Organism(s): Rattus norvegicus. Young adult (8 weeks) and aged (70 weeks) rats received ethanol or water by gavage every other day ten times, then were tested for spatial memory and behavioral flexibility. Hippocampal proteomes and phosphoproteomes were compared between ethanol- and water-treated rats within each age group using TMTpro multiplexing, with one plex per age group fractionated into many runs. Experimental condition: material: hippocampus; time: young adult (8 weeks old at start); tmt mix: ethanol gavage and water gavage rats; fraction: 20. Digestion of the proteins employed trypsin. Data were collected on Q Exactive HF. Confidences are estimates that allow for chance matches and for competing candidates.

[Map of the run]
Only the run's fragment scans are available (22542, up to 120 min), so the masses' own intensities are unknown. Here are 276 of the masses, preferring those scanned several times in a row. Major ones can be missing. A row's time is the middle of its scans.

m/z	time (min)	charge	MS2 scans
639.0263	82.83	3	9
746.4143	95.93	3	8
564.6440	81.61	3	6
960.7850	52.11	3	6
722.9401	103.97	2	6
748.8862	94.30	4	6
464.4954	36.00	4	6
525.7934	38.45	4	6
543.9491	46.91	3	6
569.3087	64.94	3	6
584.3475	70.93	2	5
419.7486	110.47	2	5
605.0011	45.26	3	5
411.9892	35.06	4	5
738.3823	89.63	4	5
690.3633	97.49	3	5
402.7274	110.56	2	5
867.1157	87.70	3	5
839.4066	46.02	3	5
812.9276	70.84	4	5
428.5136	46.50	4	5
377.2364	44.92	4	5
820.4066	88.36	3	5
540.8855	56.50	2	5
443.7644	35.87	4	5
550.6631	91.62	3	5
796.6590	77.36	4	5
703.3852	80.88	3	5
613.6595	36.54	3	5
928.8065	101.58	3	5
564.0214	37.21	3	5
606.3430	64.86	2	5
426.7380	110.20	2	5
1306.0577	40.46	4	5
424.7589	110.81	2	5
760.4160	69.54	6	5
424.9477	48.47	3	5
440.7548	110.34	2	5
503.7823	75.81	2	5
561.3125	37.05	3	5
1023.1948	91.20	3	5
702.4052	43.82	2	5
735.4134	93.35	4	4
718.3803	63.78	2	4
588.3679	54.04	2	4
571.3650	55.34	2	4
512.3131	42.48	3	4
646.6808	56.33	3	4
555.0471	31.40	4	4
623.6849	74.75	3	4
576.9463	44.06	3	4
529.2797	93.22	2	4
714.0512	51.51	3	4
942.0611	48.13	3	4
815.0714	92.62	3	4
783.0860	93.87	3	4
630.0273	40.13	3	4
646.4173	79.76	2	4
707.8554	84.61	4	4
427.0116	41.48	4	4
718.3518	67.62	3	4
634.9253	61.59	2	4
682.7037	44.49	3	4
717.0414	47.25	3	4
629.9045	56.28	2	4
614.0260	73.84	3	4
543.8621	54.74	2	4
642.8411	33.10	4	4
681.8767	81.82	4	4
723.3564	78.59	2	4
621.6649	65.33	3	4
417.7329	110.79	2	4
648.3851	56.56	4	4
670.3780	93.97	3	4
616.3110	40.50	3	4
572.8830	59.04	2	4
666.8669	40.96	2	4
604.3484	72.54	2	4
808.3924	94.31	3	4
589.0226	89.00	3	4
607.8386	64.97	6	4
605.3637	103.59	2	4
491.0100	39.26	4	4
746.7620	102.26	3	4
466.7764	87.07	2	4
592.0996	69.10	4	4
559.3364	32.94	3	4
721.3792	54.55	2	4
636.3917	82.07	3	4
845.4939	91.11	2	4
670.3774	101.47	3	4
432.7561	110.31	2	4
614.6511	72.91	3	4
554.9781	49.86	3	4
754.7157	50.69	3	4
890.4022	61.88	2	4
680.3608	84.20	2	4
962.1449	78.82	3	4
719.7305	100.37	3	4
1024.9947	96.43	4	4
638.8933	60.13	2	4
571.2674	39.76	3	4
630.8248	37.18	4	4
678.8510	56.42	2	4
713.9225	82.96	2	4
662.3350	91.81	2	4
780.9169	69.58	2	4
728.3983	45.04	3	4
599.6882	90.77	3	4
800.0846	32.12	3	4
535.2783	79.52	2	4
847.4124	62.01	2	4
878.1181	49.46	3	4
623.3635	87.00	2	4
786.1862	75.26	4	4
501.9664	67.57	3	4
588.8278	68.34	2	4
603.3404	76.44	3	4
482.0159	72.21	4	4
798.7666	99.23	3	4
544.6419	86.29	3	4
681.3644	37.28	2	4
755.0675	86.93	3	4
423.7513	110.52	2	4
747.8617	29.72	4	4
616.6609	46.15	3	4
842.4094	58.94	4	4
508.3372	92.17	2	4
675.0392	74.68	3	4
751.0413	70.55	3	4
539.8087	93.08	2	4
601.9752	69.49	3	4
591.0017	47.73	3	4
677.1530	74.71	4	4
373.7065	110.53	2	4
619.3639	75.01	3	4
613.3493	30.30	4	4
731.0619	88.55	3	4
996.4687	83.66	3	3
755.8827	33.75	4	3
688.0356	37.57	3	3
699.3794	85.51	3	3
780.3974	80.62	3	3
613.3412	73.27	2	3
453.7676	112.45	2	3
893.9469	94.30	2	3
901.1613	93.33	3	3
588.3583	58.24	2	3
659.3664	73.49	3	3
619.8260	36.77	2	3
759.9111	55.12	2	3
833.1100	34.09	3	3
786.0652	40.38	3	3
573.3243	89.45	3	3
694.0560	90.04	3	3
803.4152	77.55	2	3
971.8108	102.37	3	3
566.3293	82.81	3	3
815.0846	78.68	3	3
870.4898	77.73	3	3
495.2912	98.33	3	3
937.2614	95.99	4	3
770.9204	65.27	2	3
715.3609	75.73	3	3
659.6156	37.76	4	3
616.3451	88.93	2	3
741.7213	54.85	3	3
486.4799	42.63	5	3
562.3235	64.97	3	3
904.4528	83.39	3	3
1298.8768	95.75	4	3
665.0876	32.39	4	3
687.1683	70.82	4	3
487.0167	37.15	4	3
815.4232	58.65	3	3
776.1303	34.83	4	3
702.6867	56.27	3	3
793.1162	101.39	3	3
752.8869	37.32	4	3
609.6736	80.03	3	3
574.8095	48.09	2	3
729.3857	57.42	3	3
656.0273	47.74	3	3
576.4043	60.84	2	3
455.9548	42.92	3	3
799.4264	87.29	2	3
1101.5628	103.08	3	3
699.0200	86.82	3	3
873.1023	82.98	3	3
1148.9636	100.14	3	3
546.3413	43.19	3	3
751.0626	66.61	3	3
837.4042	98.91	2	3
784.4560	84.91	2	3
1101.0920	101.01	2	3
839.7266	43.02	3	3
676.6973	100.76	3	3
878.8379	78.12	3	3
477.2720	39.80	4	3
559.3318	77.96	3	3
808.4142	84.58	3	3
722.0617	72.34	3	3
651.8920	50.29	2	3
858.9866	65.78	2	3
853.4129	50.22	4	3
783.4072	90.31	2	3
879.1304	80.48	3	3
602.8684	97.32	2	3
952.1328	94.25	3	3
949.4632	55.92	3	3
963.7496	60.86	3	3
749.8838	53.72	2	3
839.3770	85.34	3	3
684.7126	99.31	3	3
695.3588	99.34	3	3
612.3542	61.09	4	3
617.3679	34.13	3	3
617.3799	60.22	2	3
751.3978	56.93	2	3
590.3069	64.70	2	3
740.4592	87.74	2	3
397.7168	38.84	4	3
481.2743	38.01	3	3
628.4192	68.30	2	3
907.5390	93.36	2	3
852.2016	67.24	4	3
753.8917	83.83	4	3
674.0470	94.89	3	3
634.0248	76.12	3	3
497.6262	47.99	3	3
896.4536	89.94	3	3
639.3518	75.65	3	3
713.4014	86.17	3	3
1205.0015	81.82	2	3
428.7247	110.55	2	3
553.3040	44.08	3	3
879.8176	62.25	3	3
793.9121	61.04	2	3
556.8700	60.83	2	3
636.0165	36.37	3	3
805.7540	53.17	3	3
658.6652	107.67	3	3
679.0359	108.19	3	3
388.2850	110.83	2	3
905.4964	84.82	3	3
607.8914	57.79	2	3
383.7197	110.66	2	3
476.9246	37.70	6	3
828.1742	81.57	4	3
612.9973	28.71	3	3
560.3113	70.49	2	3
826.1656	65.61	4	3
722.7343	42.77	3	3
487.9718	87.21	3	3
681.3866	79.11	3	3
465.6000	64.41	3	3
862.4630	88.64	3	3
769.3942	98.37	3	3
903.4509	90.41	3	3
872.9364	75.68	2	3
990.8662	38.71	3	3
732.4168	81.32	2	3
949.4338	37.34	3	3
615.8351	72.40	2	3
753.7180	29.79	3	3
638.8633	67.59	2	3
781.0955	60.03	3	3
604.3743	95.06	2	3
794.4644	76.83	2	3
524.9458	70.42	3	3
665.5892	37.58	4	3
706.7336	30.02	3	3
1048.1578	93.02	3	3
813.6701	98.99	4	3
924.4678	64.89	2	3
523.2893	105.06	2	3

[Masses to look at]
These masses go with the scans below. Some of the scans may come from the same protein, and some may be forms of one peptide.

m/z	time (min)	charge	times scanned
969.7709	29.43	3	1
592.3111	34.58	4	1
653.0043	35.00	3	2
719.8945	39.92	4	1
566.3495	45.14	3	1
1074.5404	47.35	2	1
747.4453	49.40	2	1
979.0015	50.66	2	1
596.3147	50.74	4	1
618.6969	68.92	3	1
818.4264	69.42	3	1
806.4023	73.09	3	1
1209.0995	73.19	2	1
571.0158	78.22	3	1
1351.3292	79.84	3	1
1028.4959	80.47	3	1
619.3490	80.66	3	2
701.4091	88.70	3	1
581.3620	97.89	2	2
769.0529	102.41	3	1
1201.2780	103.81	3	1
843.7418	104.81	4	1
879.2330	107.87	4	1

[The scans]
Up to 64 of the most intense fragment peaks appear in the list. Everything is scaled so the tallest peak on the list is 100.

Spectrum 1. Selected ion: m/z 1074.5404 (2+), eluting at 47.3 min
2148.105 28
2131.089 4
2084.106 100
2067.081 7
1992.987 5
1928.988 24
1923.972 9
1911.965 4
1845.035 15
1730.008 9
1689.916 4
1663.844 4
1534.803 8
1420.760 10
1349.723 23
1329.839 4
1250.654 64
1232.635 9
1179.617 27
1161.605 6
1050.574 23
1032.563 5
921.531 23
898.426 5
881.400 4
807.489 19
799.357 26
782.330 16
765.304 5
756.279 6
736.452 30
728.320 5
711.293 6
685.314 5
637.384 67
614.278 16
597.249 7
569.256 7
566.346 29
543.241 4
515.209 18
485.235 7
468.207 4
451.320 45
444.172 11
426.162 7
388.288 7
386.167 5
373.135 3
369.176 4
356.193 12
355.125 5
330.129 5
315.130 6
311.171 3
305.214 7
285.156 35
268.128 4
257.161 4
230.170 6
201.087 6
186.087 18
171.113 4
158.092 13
Likeliest peptide: NAVAEENAVAEENAVADK[+304.2071]
Assignment confidence: very high, 99%
Runners-up: none
Identified fragments: y3+ 637.384, y9+ 1250.654, y1+ 451.320, b3+ 285.156, y4+ 736.452, y2+ 566.346, y8+ 1179.617, b8+ 799.357, y10+ 1349.723, y6+ 921.531, y7+ 1050.574, y5+ 807.489, b2+ 186.087, b6+ 614.278, b8-NH3+ 782.330, a2+ 158.092, b4+ 356.193, AEEN internal 444.172, y11+ 1420.760, y9-H2O+ 1232.635, y12+ 1534.803, b5+ 485.235, b6-NH3+ 597.249, whole tag 305.214, b7-NH3+ 711.293, y8-H2O+ 1161.605, AE internal 201.087, ENA internal 315.130, b9+ 898.426, b7+ 728.320, y7-H2O+ 1032.563, AEE internal 330.129, EEN-H2O internal 355.125, b5-NH3+ 468.207, b9-NH3+ 881.400, b3-NH3+ 268.128, a3+ 257.161, AV internal 171.113, y13+ 1663.844, EEN internal 373.135

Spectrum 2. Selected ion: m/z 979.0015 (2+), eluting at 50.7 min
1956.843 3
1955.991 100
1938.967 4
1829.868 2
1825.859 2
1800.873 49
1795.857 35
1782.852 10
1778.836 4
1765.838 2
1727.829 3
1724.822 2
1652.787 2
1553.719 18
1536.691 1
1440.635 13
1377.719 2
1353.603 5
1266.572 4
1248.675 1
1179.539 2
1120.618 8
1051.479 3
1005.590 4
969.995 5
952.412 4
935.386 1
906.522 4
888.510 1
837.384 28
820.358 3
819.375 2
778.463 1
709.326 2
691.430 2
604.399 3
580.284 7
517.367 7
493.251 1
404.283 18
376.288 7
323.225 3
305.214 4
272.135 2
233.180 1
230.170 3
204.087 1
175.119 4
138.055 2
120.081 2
Likeliest peptide: [+304.2071]-VISSSQVDQESGFNR
Assignment confidence: very high, 99%
Runners-up: none
Identified fragments: y7+ 837.384, b1+ 404.283, y14+ 1553.719, y13+ 1440.635, b8+ 1120.618, y5+ 580.284, a1+ 376.288, b2+ 517.367, precursor-H2O++ 969.995, y12+ 1353.603, whole tag 305.214, b6+ 906.522, y1+ 175.119, y8+ 952.412, y11+ 1266.572, b7+ 1005.590, b3+ 604.399, y7-NH3+ 820.358, y9+ 1051.479, b4+ 691.430, Imm-F 120.081, b10+ 1377.719, y2-NH3+ 272.135, y6+ 709.326, y10+ 1179.539, y7-H2O+ 819.375, b5+ 778.463, y4+ 493.251, b9+ 1248.675, y14-NH3+ 1536.691, y8-NH3+ 935.386, b6-H2O+ 888.510

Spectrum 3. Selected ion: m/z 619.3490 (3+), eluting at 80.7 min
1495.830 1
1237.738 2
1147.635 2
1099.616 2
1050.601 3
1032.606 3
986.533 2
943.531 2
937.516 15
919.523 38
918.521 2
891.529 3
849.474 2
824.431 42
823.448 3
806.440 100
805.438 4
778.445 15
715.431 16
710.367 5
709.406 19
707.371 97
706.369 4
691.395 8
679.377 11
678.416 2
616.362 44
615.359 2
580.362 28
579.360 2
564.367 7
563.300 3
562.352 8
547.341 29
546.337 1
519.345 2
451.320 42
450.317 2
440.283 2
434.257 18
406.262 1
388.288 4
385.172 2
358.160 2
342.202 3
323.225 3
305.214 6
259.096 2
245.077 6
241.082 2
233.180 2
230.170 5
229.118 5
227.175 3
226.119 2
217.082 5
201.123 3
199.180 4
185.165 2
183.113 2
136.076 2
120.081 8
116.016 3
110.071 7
Likeliest peptide: [+304.2071]-ELC[+57.0215]VLLDEEK[+304.2071]
Assignment confidence: very high, 99%
Runners-up: none
Identified fragments: b4+ 806.440, b3+ 707.371, y1+ 451.320, y4+ 824.431, b5+ 919.523, b2+ 547.341, y2+ 580.362, y3+ 709.406, b1+ 434.257, a4+ 778.445, y5+ 937.516, a3+ 679.377, y2-H2O+ 562.352, y3-H2O+ 691.395, DE internal 245.077, whole tag 305.214, DE-CO internal 217.082, LD internal 229.118, LL-CO internal 199.180, a5+ 891.529, LLD internal 342.202, y6+ 1050.601, LL internal 227.175, LD-CO internal 201.123, b6+ 1032.606, a2+ 519.345, b7+ 1147.635, LDE internal 358.160, a1+ 406.262

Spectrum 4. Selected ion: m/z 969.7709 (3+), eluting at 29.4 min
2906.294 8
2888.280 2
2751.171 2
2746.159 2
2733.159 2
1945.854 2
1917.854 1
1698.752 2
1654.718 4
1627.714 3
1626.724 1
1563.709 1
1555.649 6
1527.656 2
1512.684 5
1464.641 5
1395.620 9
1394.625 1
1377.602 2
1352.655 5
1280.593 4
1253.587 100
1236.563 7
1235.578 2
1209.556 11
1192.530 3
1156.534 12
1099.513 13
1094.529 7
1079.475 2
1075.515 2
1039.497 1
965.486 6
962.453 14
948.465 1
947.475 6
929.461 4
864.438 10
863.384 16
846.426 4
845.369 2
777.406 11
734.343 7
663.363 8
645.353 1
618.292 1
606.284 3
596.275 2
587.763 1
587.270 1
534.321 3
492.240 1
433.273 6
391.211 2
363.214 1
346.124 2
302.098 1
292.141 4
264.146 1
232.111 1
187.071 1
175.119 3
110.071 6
Likeliest peptide: [+304.2071]-QTENSTEDADC[+57.0215]VPGHVEQNTSER
Assignment confidence: very high, 99%
Runners-up: none
Identified fragments: y11+ 1253.587, y7+ 863.384, y8+ 962.453, y9+ 1099.513, y10+ 1156.534, b4+ 777.406, b8+ 1209.556, b5+ 864.438, b10+ 1395.620, b3+ 663.363, y6+ 734.343, y11-NH3+ 1236.563, b7+ 1094.529, b6+ 965.486, b6-H2O+ 947.475, b11+ 1555.649, Imm-H 110.071, b1+ 433.273, y13+ 1512.684, y12+ 1352.655, PGH internal 292.141, b12+ 1654.718, b5-H2O+ 846.426, b9+ 1280.593, b2+ 534.321, y14+ 1627.714, b8-NH3+ 1192.530, y1+ 175.119, y5+ 606.284, y15+ 1698.752, y11-H2O+ 1235.578, TED internal 346.124, b10-H2O+ 1377.602, VPGH internal 391.211, a11+ 1527.656, b15+ 1945.854, y7-H2O+ 845.369, a12+ 1626.724, b3-H2O+ 645.353, y11-H2O++ 618.292, DA internal 187.071, DAD internal 302.098, y4+ 492.240, a15+ 1917.854, b6-NH3+ 948.465

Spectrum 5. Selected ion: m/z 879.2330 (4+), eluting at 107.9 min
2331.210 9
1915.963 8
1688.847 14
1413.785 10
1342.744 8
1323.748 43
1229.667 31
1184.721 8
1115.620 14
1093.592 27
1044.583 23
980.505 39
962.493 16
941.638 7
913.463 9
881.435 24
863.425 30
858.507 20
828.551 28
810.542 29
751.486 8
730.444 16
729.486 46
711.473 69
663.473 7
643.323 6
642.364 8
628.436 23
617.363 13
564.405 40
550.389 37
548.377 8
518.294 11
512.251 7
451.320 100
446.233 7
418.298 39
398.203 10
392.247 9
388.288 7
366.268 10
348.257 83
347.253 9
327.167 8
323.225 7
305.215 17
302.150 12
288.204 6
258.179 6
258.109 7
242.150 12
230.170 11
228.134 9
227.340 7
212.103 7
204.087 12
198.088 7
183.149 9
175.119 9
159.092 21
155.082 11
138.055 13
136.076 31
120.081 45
Likeliest peptide: no confident match

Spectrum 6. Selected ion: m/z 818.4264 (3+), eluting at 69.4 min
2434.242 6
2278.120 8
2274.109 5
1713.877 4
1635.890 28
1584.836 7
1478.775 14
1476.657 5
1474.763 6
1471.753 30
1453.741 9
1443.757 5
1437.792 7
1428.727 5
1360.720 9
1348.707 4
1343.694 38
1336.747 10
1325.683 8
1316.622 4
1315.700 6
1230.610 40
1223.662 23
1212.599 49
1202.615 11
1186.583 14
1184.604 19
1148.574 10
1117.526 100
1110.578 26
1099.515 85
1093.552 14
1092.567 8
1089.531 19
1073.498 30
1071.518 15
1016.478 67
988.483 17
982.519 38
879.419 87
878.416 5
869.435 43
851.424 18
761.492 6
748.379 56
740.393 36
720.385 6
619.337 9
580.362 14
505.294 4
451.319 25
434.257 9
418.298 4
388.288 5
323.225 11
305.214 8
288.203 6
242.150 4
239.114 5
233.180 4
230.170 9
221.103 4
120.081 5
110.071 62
Likeliest peptide: [+304.2071]-EANEMHTLLQLEC[+57.0215]EK[+304.2071]
Assignment confidence: very high, 99%
Runners-up: none
Identified fragments: b7+ 1117.526, b5+ 879.419, b7-H2O+ 1099.515, b6+ 1016.478, Imm-H 110.071, b4+ 748.379, b8-H2O+ 1212.599, y4+ 869.435, b8+ 1230.610, y5+ 982.519, b9+ 1343.694, y3+ 740.393, b10+ 1471.753, y6+ 1110.578, y1+ 451.319, y7+ 1223.662, a7+ 1089.531, y4-H2O+ 851.424, a6+ 988.483, y6-NH3+ 1093.552, y2+ 580.362, a8+ 1202.615, y8+ 1336.747, b3+ 619.337, b10-H2O+ 1453.741, b1+ 434.257, b9-H2O+ 1325.683, y6-H2O+ 1092.567, whole tag 305.214, y9+ 1437.792, b11+ 1584.836, a9+ 1315.700, a4+ 720.385, HT internal 239.114, a10+ 1443.757, b12+ 1713.877, LQ internal 242.150, HT-H2O internal 221.103, b2+ 505.294

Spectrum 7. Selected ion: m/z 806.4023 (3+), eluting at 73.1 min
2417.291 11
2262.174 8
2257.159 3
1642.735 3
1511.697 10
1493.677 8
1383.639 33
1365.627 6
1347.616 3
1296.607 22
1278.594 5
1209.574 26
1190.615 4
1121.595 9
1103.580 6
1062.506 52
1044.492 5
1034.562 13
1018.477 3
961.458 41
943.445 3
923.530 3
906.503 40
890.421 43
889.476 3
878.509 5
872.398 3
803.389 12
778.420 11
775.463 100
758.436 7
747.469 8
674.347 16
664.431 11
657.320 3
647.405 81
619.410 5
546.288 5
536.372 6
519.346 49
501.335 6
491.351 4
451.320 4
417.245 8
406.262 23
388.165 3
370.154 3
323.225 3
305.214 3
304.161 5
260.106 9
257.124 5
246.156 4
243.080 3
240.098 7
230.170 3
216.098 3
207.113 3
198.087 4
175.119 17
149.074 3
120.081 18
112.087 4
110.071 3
Likeliest peptide: [+304.2071]-TIQQMQSSFTASEQELER
Assignment confidence: very high, 99%
Runners-up: none
Identified fragments: b4+ 775.463, b3+ 647.405, y9+ 1062.506, b2+ 519.346, y7+ 890.421, y8+ 961.458, b5+ 906.503, y12+ 1383.639, y10+ 1209.574, b1+ 406.262, y11+ 1296.607, Imm-F 120.081, y1+ 175.119, y5+ 674.347, b6+ 1034.562, y6+ 803.389, y13+ 1511.697, b7+ 1121.595, QM internal 260.106, a4+ 747.469, y13-H2O+ 1493.677, y3+ 417.245, b4-NH3+ 758.436, y12-H2O+ 1365.627, b2-H2O+ 501.335, b7-H2O+ 1103.580, a3+ 619.410, y9-H2O+ 1044.492, y4+ 546.288, y11-H2O+ 1278.594, y2+ 304.161, a5+ 878.509, QQ internal 257.124, b8-H2O+ 1190.615, a2+ 491.351, QS-H2O internal 198.087, Imm-R-NH3 112.087, QS internal 216.098, b5-NH3+ 889.476, y8-H2O+ 943.445, whole tag 305.214, y14+ 1642.735, y5-NH3+ 657.320, QQM internal 388.165

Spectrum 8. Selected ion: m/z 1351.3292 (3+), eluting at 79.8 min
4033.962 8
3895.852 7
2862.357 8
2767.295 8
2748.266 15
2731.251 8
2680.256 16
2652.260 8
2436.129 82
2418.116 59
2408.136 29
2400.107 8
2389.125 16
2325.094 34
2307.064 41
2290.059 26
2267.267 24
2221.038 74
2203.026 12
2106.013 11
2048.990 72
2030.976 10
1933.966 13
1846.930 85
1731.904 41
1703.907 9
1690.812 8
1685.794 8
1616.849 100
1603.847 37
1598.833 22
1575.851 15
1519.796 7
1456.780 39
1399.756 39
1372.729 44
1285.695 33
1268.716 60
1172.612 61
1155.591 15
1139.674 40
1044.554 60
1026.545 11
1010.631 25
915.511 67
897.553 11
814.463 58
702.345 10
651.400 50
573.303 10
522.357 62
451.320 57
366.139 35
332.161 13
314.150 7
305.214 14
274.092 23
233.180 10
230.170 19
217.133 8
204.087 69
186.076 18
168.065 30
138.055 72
Likeliest peptide: [+304.2071]-C[+57.0215]K[+304.2071]LEEMGFQDSDGDSQPFSLQETYEAK[+304.2071]
Assignment confidence: very high, 99%
Runners-up: none
Identified fragments: y11+ 1616.849, b10+ 1846.930, b16+ 2436.129, b14+ 2221.038, b12+ 2048.990, y5+ 915.511, y2+ 522.357, y7+ 1172.612, y6+ 1044.554, b5+ 1268.716, b16-H2O+ 2418.116, y4+ 814.463, y1+ 451.320, y3+ 651.400, y9+ 1372.729, b9+ 1731.904, b4+ 1139.674, b7+ 1456.780, b6+ 1399.756, b8+ 1603.847, y8+ 1285.695, a16+ 2408.136, b15-H2O+ 2290.059, b3+ 1010.631, y11-H2O+ 1598.833, b18+ 2680.256, a8+ 1575.851, y7-NH3+ 1155.591, whole tag 305.214, b11+ 1933.966, PFS internal 332.161, b14-H2O+ 2203.026, b13+ 2106.013, b2+ 897.553, y6-H2O+ 1026.545, PFSLQE internal 702.345, PFSLQ internal 573.303, b12-H2O+ 2030.976, a9+ 1703.907, b19+ 2767.295, b20-H2O+ 2862.357, a18+ 2652.260, PFS-H2O internal 314.150, y10+ 1519.796

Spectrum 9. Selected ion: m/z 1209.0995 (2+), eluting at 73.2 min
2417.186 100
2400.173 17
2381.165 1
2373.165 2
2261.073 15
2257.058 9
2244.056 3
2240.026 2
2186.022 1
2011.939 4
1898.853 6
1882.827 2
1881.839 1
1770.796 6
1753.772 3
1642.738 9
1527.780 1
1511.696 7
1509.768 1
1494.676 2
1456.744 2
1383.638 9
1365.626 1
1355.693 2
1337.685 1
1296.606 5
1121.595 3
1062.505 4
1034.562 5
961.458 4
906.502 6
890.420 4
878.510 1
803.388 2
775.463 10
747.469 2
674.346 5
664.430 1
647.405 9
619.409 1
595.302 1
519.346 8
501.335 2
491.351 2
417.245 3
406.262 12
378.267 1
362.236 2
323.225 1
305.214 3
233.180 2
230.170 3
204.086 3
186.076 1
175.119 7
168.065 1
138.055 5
Same neutral mass as scan 7, at another charge and at about the same time. Recurring here: scan 7's y6+, y7+, y8+, y9+, y11+, y12+, y13+ and y14+.
Likeliest peptide: [+304.2071]-TIQQMQSSFTASEQELER
Assignment confidence: very high, 99%
Runners-up: none
Identified fragments: precursor+ 2417.186, b1+ 406.262, b4+ 775.463, b3+ 647.405, y14+ 1642.738, y12+ 1383.638, b2+ 519.346, y13+ 1511.696, y1+ 175.119, y15+ 1770.796, b5+ 906.502, y16+ 1898.853, y5+ 674.346, y11+ 1296.606, b6+ 1034.562, y9+ 1062.505, y7+ 890.420, y8+ 961.458, y17+ 2011.939, b7+ 1121.595, whole tag 305.214, y3+ 417.245, y15-NH3+ 1753.772, y13-NH3+ 1494.676, a2+ 491.351, b2-H2O+ 501.335, a4+ 747.469, y16-NH3+ isotope 1882.827, b10+ 1456.744, b9+ 1355.693, y6+ 803.388, a1+ 378.267, a5+ 878.510, b11-H2O+ 1509.768, b9-H2O+ 1337.685, y16-NH3+ 1881.839, y12-H2O+ 1365.626, b11+ 1527.780, a3+ 619.409

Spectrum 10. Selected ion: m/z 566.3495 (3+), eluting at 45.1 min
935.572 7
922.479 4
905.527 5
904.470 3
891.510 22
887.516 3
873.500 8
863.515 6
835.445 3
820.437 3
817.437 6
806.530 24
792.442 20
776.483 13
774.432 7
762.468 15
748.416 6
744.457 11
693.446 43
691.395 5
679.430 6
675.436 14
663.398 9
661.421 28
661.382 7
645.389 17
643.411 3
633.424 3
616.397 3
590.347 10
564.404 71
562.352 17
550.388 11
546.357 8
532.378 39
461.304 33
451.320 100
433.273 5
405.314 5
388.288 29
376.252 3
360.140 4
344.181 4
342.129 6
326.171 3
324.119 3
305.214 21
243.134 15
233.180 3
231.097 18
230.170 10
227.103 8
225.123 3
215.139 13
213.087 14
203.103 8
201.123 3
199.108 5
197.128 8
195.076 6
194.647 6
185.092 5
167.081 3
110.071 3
Likeliest peptide: VK[+304.2071]ETELELK[+304.2071]
Assignment confidence: very high, 99%
Runners-up: none
Identified fragments: y1+ 451.320, y2+ 564.404, y3+ 693.446, b2+ 532.378, b3+ 661.421, y4+ 806.530, b5+ 891.510, whole tag 305.214, K[+304.2071]ETE internal 792.442, ET internal 231.097, K[+304.2071]ET-H2O internal 645.389, K[+304.2071]E internal 562.352, EL internal 243.134, b4+ 762.468, y3-H2O+ 675.436, ET-H2O internal 213.087, EL-CO internal 215.139, b4-H2O+ 744.457, K[+304.2071]ET internal 663.398, b5-H2O+ 873.500, ET-CO internal 203.103, y5+ 935.572, a5+ 863.515, ETE-H2O internal 342.129, TEL internal 344.181, ETE internal 360.140, EL-H2O internal 225.123, TEL-H2O internal 326.171, a3+ 633.424, b3-H2O+ 643.411

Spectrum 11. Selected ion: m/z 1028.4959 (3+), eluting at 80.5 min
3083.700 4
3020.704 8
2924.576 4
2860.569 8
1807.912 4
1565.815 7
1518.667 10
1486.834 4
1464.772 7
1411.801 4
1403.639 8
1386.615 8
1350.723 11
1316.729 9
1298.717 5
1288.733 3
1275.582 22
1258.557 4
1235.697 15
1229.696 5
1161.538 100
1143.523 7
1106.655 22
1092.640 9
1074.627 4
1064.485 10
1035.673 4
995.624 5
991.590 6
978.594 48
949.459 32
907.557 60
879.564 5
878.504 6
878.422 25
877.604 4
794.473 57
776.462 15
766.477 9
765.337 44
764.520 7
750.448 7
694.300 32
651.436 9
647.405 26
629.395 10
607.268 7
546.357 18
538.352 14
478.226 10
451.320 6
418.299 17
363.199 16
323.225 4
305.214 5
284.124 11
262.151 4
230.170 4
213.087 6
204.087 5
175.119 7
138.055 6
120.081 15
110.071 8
Likeliest peptide: [+304.2071]-LQTFLAQEDNTDQNPDALASEDTSR
Assignment confidence: very high, 99%
Runners-up: none
Identified fragments: y11+ 1161.538, b5+ 907.557, b4+ 794.473, b6+ 978.594, y7+ 765.337, y6+ 694.300, y9+ 949.459, b3+ 647.405, y8+ 878.422, y12+ 1275.582, b7+ 1106.655, b2+ 546.357, b1+ 418.299, y3+ 363.199, b8+ 1235.697, b4-H2O+ 776.462, Imm-F 120.081, b9+ 1350.723, PDA internal 284.124, y10+ 1064.485, b3-H2O+ 629.395, y4+ 478.226, y14+ 1518.667, a4+ 766.477, y13+ 1403.639, y13-NH3+ 1386.615, y11-H2O+ 1143.523, y1+ 175.119, y5+ 607.268, b11+ 1565.815, b10+ 1464.772, PD internal 213.087, a5+ 879.564, whole tag 305.214, y12-NH3+ 1258.557, y2+ 262.151

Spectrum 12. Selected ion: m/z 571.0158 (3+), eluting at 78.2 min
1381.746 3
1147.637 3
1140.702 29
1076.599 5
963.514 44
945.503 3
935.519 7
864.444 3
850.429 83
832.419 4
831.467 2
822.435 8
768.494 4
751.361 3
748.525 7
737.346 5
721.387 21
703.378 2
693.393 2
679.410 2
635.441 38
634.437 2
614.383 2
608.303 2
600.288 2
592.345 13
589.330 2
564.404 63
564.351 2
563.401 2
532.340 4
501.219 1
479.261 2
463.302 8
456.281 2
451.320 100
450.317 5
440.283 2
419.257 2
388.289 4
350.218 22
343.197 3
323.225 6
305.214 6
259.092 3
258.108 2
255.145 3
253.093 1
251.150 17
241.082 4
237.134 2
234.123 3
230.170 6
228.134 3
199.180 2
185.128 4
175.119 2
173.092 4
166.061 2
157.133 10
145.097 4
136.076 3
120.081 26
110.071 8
Likeliest peptide: LHVLEEELLALK[+304.2071]
Assignment confidence: very high, 99%
Runners-up: none
Identified fragments: y1+ 451.320, b7+ 850.429, y2+ 564.404, b8+ 963.514, y3+ 635.441, b3+ 350.218, b6+ 721.387, b2+ 251.150, b5+ 592.345, LA-CO internal 157.133, Imm-H 110.071, a7+ 822.435, b4+ 463.302, a8+ 935.519, y4+ 748.525, whole tag 305.214, b9+ 1076.599, LA internal 185.128, EE-H2O internal 241.082, b7-H2O+ 832.419, b8-H2O+ 945.503, b10+ 1147.637, EE internal 259.092, a6+ 693.393, HVLE internal 479.261, HV internal 237.134, b6-H2O+ 703.378, a5+ 564.351, LEEE internal 501.219

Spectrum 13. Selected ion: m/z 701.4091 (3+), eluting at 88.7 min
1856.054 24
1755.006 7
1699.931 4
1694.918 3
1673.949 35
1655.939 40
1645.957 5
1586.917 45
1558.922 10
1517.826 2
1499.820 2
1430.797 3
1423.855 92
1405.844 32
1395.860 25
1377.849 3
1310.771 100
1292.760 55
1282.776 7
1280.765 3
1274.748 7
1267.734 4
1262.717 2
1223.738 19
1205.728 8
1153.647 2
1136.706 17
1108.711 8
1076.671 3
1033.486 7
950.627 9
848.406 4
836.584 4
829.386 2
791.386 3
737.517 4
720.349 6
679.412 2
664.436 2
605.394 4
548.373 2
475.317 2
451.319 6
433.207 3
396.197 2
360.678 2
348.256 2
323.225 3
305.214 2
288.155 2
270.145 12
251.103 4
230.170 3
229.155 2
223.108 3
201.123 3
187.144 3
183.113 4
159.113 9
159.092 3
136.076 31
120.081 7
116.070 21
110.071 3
Likeliest peptide: [+304.2071]-K[+304.2071]VGGWSSIYSVTIP
Assignment confidence: very high, 99%
Runners-up: none
Identified fragments: b7+ 1310.771, b8+ 1423.855, b7-H2O+ 1292.760, b9+ 1586.917, b10-H2O+ 1655.939, b10+ 1673.949, b8-H2O+ 1405.844, Imm-Y 136.076, a8+ 1395.860, b12-H2O+ 1856.054, y1+ 116.070, b6+ 1223.738, b5+ 1136.706, SSI-H2O internal 270.145, a9+ 1558.922, b4+ 950.627, b6-H2O+ 1205.728, a5+ 1108.711, b11-H2O+ 1755.006, a7+ 1282.776, a10+ 1645.957, YS internal 251.103, b2+ 836.584, SI-H2O internal 183.113, b1+ 737.517, Imm-W 159.092, SI internal 201.123, YS-CO internal 223.108, whole tag 305.214, y2+ 229.155, SSI internal 288.155

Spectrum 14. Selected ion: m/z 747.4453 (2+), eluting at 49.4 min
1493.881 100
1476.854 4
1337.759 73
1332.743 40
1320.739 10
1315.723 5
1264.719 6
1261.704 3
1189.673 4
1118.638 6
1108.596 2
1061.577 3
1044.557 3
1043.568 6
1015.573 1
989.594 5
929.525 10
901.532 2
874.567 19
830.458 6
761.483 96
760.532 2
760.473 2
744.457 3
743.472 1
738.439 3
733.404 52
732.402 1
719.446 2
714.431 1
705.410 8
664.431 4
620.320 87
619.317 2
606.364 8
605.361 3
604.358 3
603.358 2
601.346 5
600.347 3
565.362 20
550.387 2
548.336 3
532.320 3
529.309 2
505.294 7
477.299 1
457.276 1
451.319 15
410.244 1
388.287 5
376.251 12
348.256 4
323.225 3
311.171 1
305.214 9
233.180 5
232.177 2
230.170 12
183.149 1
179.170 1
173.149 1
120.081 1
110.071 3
Likeliest peptide: [+304.2071]-AEDIPVNK[+304.2071]
Assignment confidence: very high, 99%
Runners-up: none
Identified fragments: precursor+ 1493.881, y4+ 761.483, b3+ 620.320, b4+ 733.404, y2+ 565.362, y5+ 874.567, y1+ 451.319, b1+ 376.251, b6+ 929.525, whole tag 305.214, a4+ 705.410, b2+ 505.294, b5+ 830.458, b7+ 1043.568, y7+ 1118.638, y6+ 989.594, y3+ 664.431, a1+ 348.256, y4-NH3+ 744.457, precursor-H2O++ 738.439, y2-NH3+ 548.336, a6+ 901.532, PVN internal 311.171, y4-H2O+ 743.472, a2+ 477.299, a7+ 1015.573

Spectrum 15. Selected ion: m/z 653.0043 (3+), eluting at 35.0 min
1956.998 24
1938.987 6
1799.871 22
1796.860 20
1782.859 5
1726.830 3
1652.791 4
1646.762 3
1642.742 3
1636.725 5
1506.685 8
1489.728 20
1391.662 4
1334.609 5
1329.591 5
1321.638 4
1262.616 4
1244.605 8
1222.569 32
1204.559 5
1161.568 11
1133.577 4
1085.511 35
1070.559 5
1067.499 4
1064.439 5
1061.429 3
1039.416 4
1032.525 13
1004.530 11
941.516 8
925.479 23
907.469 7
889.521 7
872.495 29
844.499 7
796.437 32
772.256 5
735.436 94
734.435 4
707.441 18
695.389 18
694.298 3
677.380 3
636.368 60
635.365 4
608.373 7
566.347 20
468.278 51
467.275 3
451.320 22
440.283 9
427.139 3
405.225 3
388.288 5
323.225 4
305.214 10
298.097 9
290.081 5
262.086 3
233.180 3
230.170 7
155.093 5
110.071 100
Likeliest peptide: [+304.2071]-YPAVHC[+57.0215]ETEDK[+304.2071]
Assignment confidence: very high, 99%
Runners-up: none
Identified fragments: Imm-H 110.071, b4+ 735.436, b3+ 636.368, b1+ 468.278, y6+ 1085.511, y4+ 796.437, y7+ 1222.569, b5+ 872.495, precursor+ 1956.998, y5+ 925.479, y1+ 451.320, y2+ 566.347, y10+ 1489.728, y3+ 695.389, a4+ 707.441, b6+ 1032.525, a6+ 1004.530, b7+ 1161.568, whole tag 305.214, HC[+57.0215] internal 298.097, a1+ 440.283, b10+ 1506.685, b8-H2O+ 1244.605, a3+ 608.373, a5+ 844.499, y5-H2O+ 907.469, y7-H2O+ 1204.559, C[+57.0215]E internal 290.081, y6-H2O+ 1067.499, b9+ 1391.662, a7+ 1133.577, y8+ 1321.638, b8+ 1262.616, y3-H2O+ 677.380, C[+57.0215]E-CO internal 262.086, HC[+57.0215]E internal 427.139, PAVH internal 405.225, PAVHC[+57.0215]E internal 694.298

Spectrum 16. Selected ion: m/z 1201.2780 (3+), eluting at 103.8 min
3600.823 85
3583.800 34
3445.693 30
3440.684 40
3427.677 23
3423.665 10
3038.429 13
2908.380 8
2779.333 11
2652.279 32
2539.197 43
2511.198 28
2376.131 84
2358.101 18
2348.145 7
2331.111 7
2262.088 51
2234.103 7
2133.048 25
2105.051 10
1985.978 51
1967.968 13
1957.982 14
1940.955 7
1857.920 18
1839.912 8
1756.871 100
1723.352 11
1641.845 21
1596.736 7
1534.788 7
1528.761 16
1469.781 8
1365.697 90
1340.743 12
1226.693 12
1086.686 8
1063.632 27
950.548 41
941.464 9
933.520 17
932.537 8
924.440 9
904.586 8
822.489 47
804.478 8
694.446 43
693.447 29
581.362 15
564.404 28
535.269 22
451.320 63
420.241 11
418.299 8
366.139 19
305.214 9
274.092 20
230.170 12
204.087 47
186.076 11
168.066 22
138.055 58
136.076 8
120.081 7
Likeliest peptide: [+304.2071]-DDSYRPIVDYIDTQFENYLQEELK[+304.2071]
Assignment confidence: very high, 99%
Runners-up: none
Identified fragments: b12+ 1756.871, b9+ 1365.697, b17+ 2376.131, y1+ 451.320, b16+ 2262.088, b14+ 1985.978, y4+ 822.489, b18+ 2539.197, y5+ 950.548, b19+ 2652.279, y3+ 693.447, y2+ 564.404, a18+ 2511.198, y6+ 1063.632, b15+ 2133.048, b2+ 535.269, b11+ 1641.845, b13+ 1857.920, b17-H2O+ 2358.101, y5-NH3+ 933.520, b10+ 1528.761, a14+ 1957.982, b22+ 3038.429, b14-H2O+ 1967.968, y8+ 1340.743, y7+ 1226.693, b1+ 420.241, a15+ 2105.051, whole tag 305.214, b5+ 941.464, b5-NH3+ 924.440, Imm-Y 136.076, y4-H2O+ 804.478, b13-H2O+ 1839.912, y5-H2O+ 932.537, y9+ 1469.781, Imm-F 120.081, a17+ 2348.145, a16+ 2234.103

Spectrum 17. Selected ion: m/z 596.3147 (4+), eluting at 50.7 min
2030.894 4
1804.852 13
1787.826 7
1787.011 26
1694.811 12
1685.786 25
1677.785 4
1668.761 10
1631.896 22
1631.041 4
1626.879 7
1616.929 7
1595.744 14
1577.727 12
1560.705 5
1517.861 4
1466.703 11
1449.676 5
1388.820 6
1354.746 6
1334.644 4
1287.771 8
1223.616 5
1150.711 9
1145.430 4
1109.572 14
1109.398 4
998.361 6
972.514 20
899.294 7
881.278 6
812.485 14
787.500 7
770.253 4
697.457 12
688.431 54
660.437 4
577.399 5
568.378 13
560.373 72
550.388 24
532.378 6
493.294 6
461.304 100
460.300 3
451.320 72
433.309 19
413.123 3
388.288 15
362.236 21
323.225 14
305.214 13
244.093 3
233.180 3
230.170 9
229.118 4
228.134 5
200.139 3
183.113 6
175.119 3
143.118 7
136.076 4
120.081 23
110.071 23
Likeliest peptide: [+304.2071]-GVVQVENENHC[+57.0215]DFVK[+304.2071]
Assignment confidence: very high, 99%
Runners-up: none
Identified fragments: b2+ 461.304, y1+ 451.320, b3+ 560.373, b4+ 688.431, b12+ 1685.786, y2+ 550.388, Imm-H 110.071, Imm-F 120.081, b1+ 362.236, y5+ 972.514, a2+ 433.309, y10+ 1595.744, y6+ 1109.572, y4+ 812.485, whole tag 305.214, y12-H2O+ 1804.852, y11+ 1694.811, y3+ 697.457, y10-H2O+ 1577.727, y9+ 1466.703, b12-NH3+ 1668.761, b5+ 787.500, a3+ 532.378, VQ internal 228.134, y7+ 1223.616, y9-NH3+ 1449.676, y11-NH3+ 1677.785, VE internal 229.118, a4+ 660.437, y8-H2O+ 1334.644, VQ-CO internal 200.139, HC[+57.0215]D internal 413.123, EN internal 244.093

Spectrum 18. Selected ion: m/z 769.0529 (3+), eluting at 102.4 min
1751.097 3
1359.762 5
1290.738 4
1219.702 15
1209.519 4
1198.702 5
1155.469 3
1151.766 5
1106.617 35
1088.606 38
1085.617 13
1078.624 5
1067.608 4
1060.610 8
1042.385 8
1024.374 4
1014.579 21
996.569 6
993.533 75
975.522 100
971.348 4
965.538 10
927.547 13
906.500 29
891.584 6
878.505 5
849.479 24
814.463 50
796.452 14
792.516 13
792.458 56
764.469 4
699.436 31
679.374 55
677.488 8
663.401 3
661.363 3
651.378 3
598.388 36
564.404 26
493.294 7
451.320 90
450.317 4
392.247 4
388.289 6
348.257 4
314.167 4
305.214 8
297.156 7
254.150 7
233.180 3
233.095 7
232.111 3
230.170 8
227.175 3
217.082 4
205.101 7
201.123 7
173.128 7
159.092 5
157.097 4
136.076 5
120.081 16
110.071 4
Likeliest peptide: TMMFSEDEALC[+57.0215]VVDLLK[+304.2071]
Assignment confidence: very high, 99%
Runners-up: none
Identified fragments: y1+ 451.320, y2+ 564.404, Imm-F 120.081, y4+ 792.516, whole tag 305.214, b9+ 1042.385, y3+ 677.488, b2+ 233.095, a2+ 205.101, y5+ 891.584, b9-H2O+ 1024.374, b8+ 971.348, b10+ 1155.469

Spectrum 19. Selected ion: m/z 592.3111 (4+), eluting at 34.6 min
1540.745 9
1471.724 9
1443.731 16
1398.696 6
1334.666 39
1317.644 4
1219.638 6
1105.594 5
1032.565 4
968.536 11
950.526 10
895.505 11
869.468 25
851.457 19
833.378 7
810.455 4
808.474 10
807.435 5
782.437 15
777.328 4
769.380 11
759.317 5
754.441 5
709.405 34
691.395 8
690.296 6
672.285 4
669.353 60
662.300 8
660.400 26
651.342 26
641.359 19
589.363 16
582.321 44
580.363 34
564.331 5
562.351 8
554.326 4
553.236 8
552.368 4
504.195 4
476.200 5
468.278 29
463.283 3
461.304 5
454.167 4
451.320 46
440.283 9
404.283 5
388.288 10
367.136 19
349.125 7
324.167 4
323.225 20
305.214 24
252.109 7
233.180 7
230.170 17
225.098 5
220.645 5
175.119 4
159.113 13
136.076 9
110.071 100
Likeliest peptide: [+304.2071]-YNSLSVHNDHSVEEK[+304.2071]
Assignment confidence: very high, 99%
Runners-up: none
Identified fragments: Imm-H 110.071, b3+ 669.353, y1+ 451.320, b2+ 582.321, b9+ 1334.666, y2+ 580.363, y3+ 709.405, b1+ 468.278, b3-H2O+ 651.342, b5+ 869.468, whole tag 305.214, a3+ 641.359, b5-H2O+ 851.457, HND internal 367.136, a10+ 1443.731, b4+ 782.437, y5+ 895.505, b6+ 968.536, b6-H2O+ 950.526, y4+ 808.474, b11-H2O+ 1540.745, a1+ 440.283, b10+ 1471.724, Imm-Y 136.076, y2-H2O+ 562.351, y3-H2O+ 691.395, HN internal 252.109, y9+ 1398.696, b8+ 1219.638, HS internal 225.098, b7+ 1105.594, a4+ 754.441, HNDH internal 504.195, y6+ 1032.565, SVH internal 324.167, a2+ 554.326, b9-NH3+ 1317.644, NDHS internal 454.167

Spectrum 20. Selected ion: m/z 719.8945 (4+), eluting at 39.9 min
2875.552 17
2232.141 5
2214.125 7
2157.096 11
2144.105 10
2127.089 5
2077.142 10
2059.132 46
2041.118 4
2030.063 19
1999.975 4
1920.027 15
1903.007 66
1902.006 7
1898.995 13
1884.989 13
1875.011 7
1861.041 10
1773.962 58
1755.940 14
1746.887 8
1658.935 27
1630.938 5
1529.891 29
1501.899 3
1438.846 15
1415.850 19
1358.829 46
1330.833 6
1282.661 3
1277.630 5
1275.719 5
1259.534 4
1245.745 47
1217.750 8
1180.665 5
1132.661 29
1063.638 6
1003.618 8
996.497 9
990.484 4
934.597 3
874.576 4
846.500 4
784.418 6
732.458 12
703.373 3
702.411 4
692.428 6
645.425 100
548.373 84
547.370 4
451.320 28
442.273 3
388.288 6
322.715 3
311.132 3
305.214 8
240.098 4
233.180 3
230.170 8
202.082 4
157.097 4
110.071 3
Likeliest peptide: [+304.2071]-HK[+304.2071]EELLGNEDEQNSPPK[+304.2071]
Assignment confidence: very high, 99%
Runners-up: none
Identified fragments: y3+ 645.425, y2+ 548.373, b11+ 1903.007, b10+ 1773.962, b5+ 1245.745, b6+ 1358.829, b4+ 1132.661, b8+ 1529.891, y1+ 451.320, b9+ 1658.935, b7+ 1415.850, b10-H2O+ 1755.940, b11-H2O+ 1884.989, y4+ 732.458, a5+ 1217.750, whole tag 305.214, b3+ 1003.618, a11+ 1875.011, b14-H2O+ 2214.125, a6+ 1330.833, b14+ 2232.141, a9+ 1630.938, b13-H2O+ 2127.089, y5+ 846.500, b2+ 874.576, NS internal 202.082, Imm-H 110.071, a8+ 1501.899, b1+ 442.273

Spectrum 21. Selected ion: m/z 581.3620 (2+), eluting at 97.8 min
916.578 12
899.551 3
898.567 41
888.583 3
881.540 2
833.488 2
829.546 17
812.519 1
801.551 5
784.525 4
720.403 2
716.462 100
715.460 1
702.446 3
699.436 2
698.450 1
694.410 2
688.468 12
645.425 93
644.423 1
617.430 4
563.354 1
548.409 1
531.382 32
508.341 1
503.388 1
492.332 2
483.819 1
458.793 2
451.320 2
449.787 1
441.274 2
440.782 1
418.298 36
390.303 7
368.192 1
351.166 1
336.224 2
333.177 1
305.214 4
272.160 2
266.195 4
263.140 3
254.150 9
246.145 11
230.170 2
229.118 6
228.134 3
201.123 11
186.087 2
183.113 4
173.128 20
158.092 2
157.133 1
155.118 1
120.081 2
Likeliest peptide: [+304.2071]-LLNALSLN
Assignment confidence: very high, 99%
Runners-up: none
Identified fragments: b4+ 716.462, b3+ 645.425, b6-H2O+ 898.567, b1+ 418.298, b2+ 531.382, LS-CO internal 173.128, b5+ 829.546, b6+ 916.578, a4+ 688.468, y2+ 246.145, LS internal 201.123, ALS-H2O internal 254.150, a1+ 390.303, y2-NH3+ 229.118, a5+ 801.551, LS-H2O internal 183.113, whole tag 305.214, a3+ 617.430, y2-H2O+ 228.134, b6-NH3+ 899.551, a6+ 888.583, ALS internal 272.160, b4-NH3+ 699.436, NA internal 186.087, NA-CO internal 158.092, a2+ 503.388, b5-NH3+ 812.519, b4-H2O+ 698.450, y3+ 333.177

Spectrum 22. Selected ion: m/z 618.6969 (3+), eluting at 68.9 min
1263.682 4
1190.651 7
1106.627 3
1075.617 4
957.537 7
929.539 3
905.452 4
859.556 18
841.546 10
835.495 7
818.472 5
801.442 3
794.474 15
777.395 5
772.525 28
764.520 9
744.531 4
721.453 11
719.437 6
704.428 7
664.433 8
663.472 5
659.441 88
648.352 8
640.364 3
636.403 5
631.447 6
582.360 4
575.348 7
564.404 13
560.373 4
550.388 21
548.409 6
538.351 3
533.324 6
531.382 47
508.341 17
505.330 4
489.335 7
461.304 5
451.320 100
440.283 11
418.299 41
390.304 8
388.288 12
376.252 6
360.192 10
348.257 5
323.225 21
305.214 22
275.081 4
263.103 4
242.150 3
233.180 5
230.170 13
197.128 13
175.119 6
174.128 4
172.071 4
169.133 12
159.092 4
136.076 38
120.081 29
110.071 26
Likeliest peptide: [+304.2071]-LLQLSC[+57.0215]NGNVK[+304.2071]
Assignment confidence: very high, 99%
Runners-up: none
Identified fragments: y1+ 451.320, b3+ 659.441, b2+ 531.382, b1+ 418.299, b4+ 772.525, whole tag 305.214, y2+ 550.388, b5+ 859.556, y4+ 721.453, b5-H2O+ 841.546, a1+ 390.304, y3+ 664.433, y4-NH3+ 704.428, b8+ 1190.651, y5+ 835.495, a3+ 631.447, y5-NH3+ 818.472, C[+57.0215]N internal 275.081, NG internal 172.071, a4+ 744.531, LQ internal 242.150

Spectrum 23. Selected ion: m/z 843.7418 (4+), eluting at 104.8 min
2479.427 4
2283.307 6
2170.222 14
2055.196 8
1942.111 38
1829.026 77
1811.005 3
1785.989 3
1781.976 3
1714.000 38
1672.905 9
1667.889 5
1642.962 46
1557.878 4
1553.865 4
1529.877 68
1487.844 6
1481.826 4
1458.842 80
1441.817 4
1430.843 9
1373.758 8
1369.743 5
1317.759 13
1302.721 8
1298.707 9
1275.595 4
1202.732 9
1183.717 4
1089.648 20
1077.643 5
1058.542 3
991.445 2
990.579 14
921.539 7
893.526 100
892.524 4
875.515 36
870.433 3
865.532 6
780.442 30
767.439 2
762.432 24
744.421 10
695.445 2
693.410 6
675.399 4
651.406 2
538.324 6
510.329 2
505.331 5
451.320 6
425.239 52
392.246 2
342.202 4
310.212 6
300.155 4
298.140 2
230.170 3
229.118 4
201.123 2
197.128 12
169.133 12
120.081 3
Likeliest peptide: [+304.2071]-SISTSLPVLDLIDAIAPNAVRPEMIK[+304.2071]
Assignment confidence: very high, 99%
Runners-up: none
Identified fragments: b6+ 893.526, y10+ 1458.842, y14+ 1829.026, y11+ 1529.877, PVLD internal 425.239, y12+ 1642.962, y13+ 1714.000, y15+ 1942.111, b6-H2O+ 875.515, b5+ 780.442, b5-H2O+ 762.432, b8+ 1089.648, y17+ 2170.222, b7+ 990.579, b10+ 1317.759, PV internal 197.128, PV-CO internal 169.133, b11+ 1430.843, b9+ 1202.732, y16+ 2055.196, y5+ 921.539, b4+ 693.410, LPV internal 310.212, a6+ 865.532, y1+ 451.320, y18+ 2283.307, PVLDL internal 538.324, b2+ 505.331, y6+ 1077.643, y20+ 2479.427, LDL internal 342.202, b4-H2O+ 675.399, LD internal 229.118, y10-NH3+ 1441.817, IDA internal 300.155, y14-H2O+ 1811.005, PVLDLI internal 651.406, b1+ 392.246, y3+ 695.445, IS internal 201.123

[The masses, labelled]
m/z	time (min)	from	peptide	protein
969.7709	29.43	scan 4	[+304.2071]-QTENSTEDADC[+57.0215]VPGHVEQNTSER	Pja2
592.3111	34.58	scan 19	[+304.2071]-YNSLSVHNDHSVEEK[+304.2071]	Slc15a2
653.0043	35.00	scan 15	[+304.2071]-YPAVHC[+57.0215]ETEDK[+304.2071]	Slc15a2
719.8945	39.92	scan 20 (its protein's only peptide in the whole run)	[+304.2071]-HK[+304.2071]EELLGNEDEQNSPPK[+304.2071]	Pds5b (rests on one peptide)
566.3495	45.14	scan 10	VK[+304.2071]ETELELK[+304.2071]	Septin8
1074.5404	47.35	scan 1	NAVAEENAVAEENAVADK[+304.2071]	Zwint
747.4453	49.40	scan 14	[+304.2071]-AEDIPVNK[+304.2071]	Slc15a2
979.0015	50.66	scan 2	[+304.2071]-VISSSQVDQESGFNR	Pja2
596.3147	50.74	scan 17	[+304.2071]-GVVQVENENHC[+57.0215]DFVK[+304.2071]	Septin8 (or a close relative)
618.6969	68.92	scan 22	[+304.2071]-LLQLSC[+57.0215]NGNVK[+304.2071]	Hectd1
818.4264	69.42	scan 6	[+304.2071]-EANEMHTLLQLEC[+57.0215]EK[+304.2071]	Ktn1
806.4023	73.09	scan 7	[+304.2071]-TIQQMQSSFTASEQELER	Ktn1
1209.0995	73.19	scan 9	[+304.2071]-TIQQMQSSFTASEQELER	Ktn1
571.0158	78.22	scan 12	LHVLEEELLALK[+304.2071]	Hibch
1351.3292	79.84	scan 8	[+304.2071]-C[+57.0215]K[+304.2071]LEEMGFQDSDGDSQPFSLQETYEAK[+304.2071]	Septin8
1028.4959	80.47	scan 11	[+304.2071]-LQTFLAQEDNTDQNPDALASEDTSR	Zwint
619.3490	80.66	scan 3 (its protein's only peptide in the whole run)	[+304.2071]-ELC[+57.0215]VLLDEEK[+304.2071]	Ccdc85a (rests on one peptide)
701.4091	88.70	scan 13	[+304.2071]-K[+304.2071]VGGWSSIYSVTIP	Septin8
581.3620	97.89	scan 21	[+304.2071]-LLNALSLN	Hibch
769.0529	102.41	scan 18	TMMFSEDEALC[+57.0215]VVDLLK[+304.2071]	Ktn1
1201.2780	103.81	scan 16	[+304.2071]-DDSYRPIVDYIDTQFENYLQEELK[+304.2071]	Septin8
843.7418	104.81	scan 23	[+304.2071]-SISTSLPVLDLIDAIAPNAVRPEMIK[+304.2071]	Pls1
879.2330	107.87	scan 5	unassigned	-

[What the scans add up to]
- Scans 1 and 11: 2 peptides of Outer kinetochore KNL1 complex subunit ZWINT (Zwint, Q8VIL3). These scans cover residues 13-30 and 84-108 of its 266 residues.
- Scans 2 and 4: 2 peptides of E3 ubiquitin-protein ligase Praja-2 (Pja2, Q63364). These scans cover residues 277-299 and 318-332 of its 707 residues.
- Scans 6, 7, 9 and 18: 3 peptides of Kinectin 1 (Ktn1, A0A8I6A4W2). These scans cover residues 295-311, 1098-1112 and 1148-1165 of its 1325 residues.
- Scans 8, 10, 13, 16 and 17: 5 peptides of Septin-8 (Septin8, B0BNF1). These scans cover residues 114-137, 261-275, 303-329, 352-360 and 429-442 of its 442 residues. 1 of the peptides could also come from a close relative.
- Scans 12 and 21: 2 peptides of 3-hydroxyisobutyryl-CoA hydrolase, mitochondrial (Hibch, Q5XIE6). These scans cover residues 55-62 and 221-232 of its 385 residues.
- Scans 14, 15 and 19: 3 peptides of Solute carrier family 15 member 2 (Slc15a2, Q63424). These scans cover residues 470-484, 556-566 and 598-605 of its 729 residues.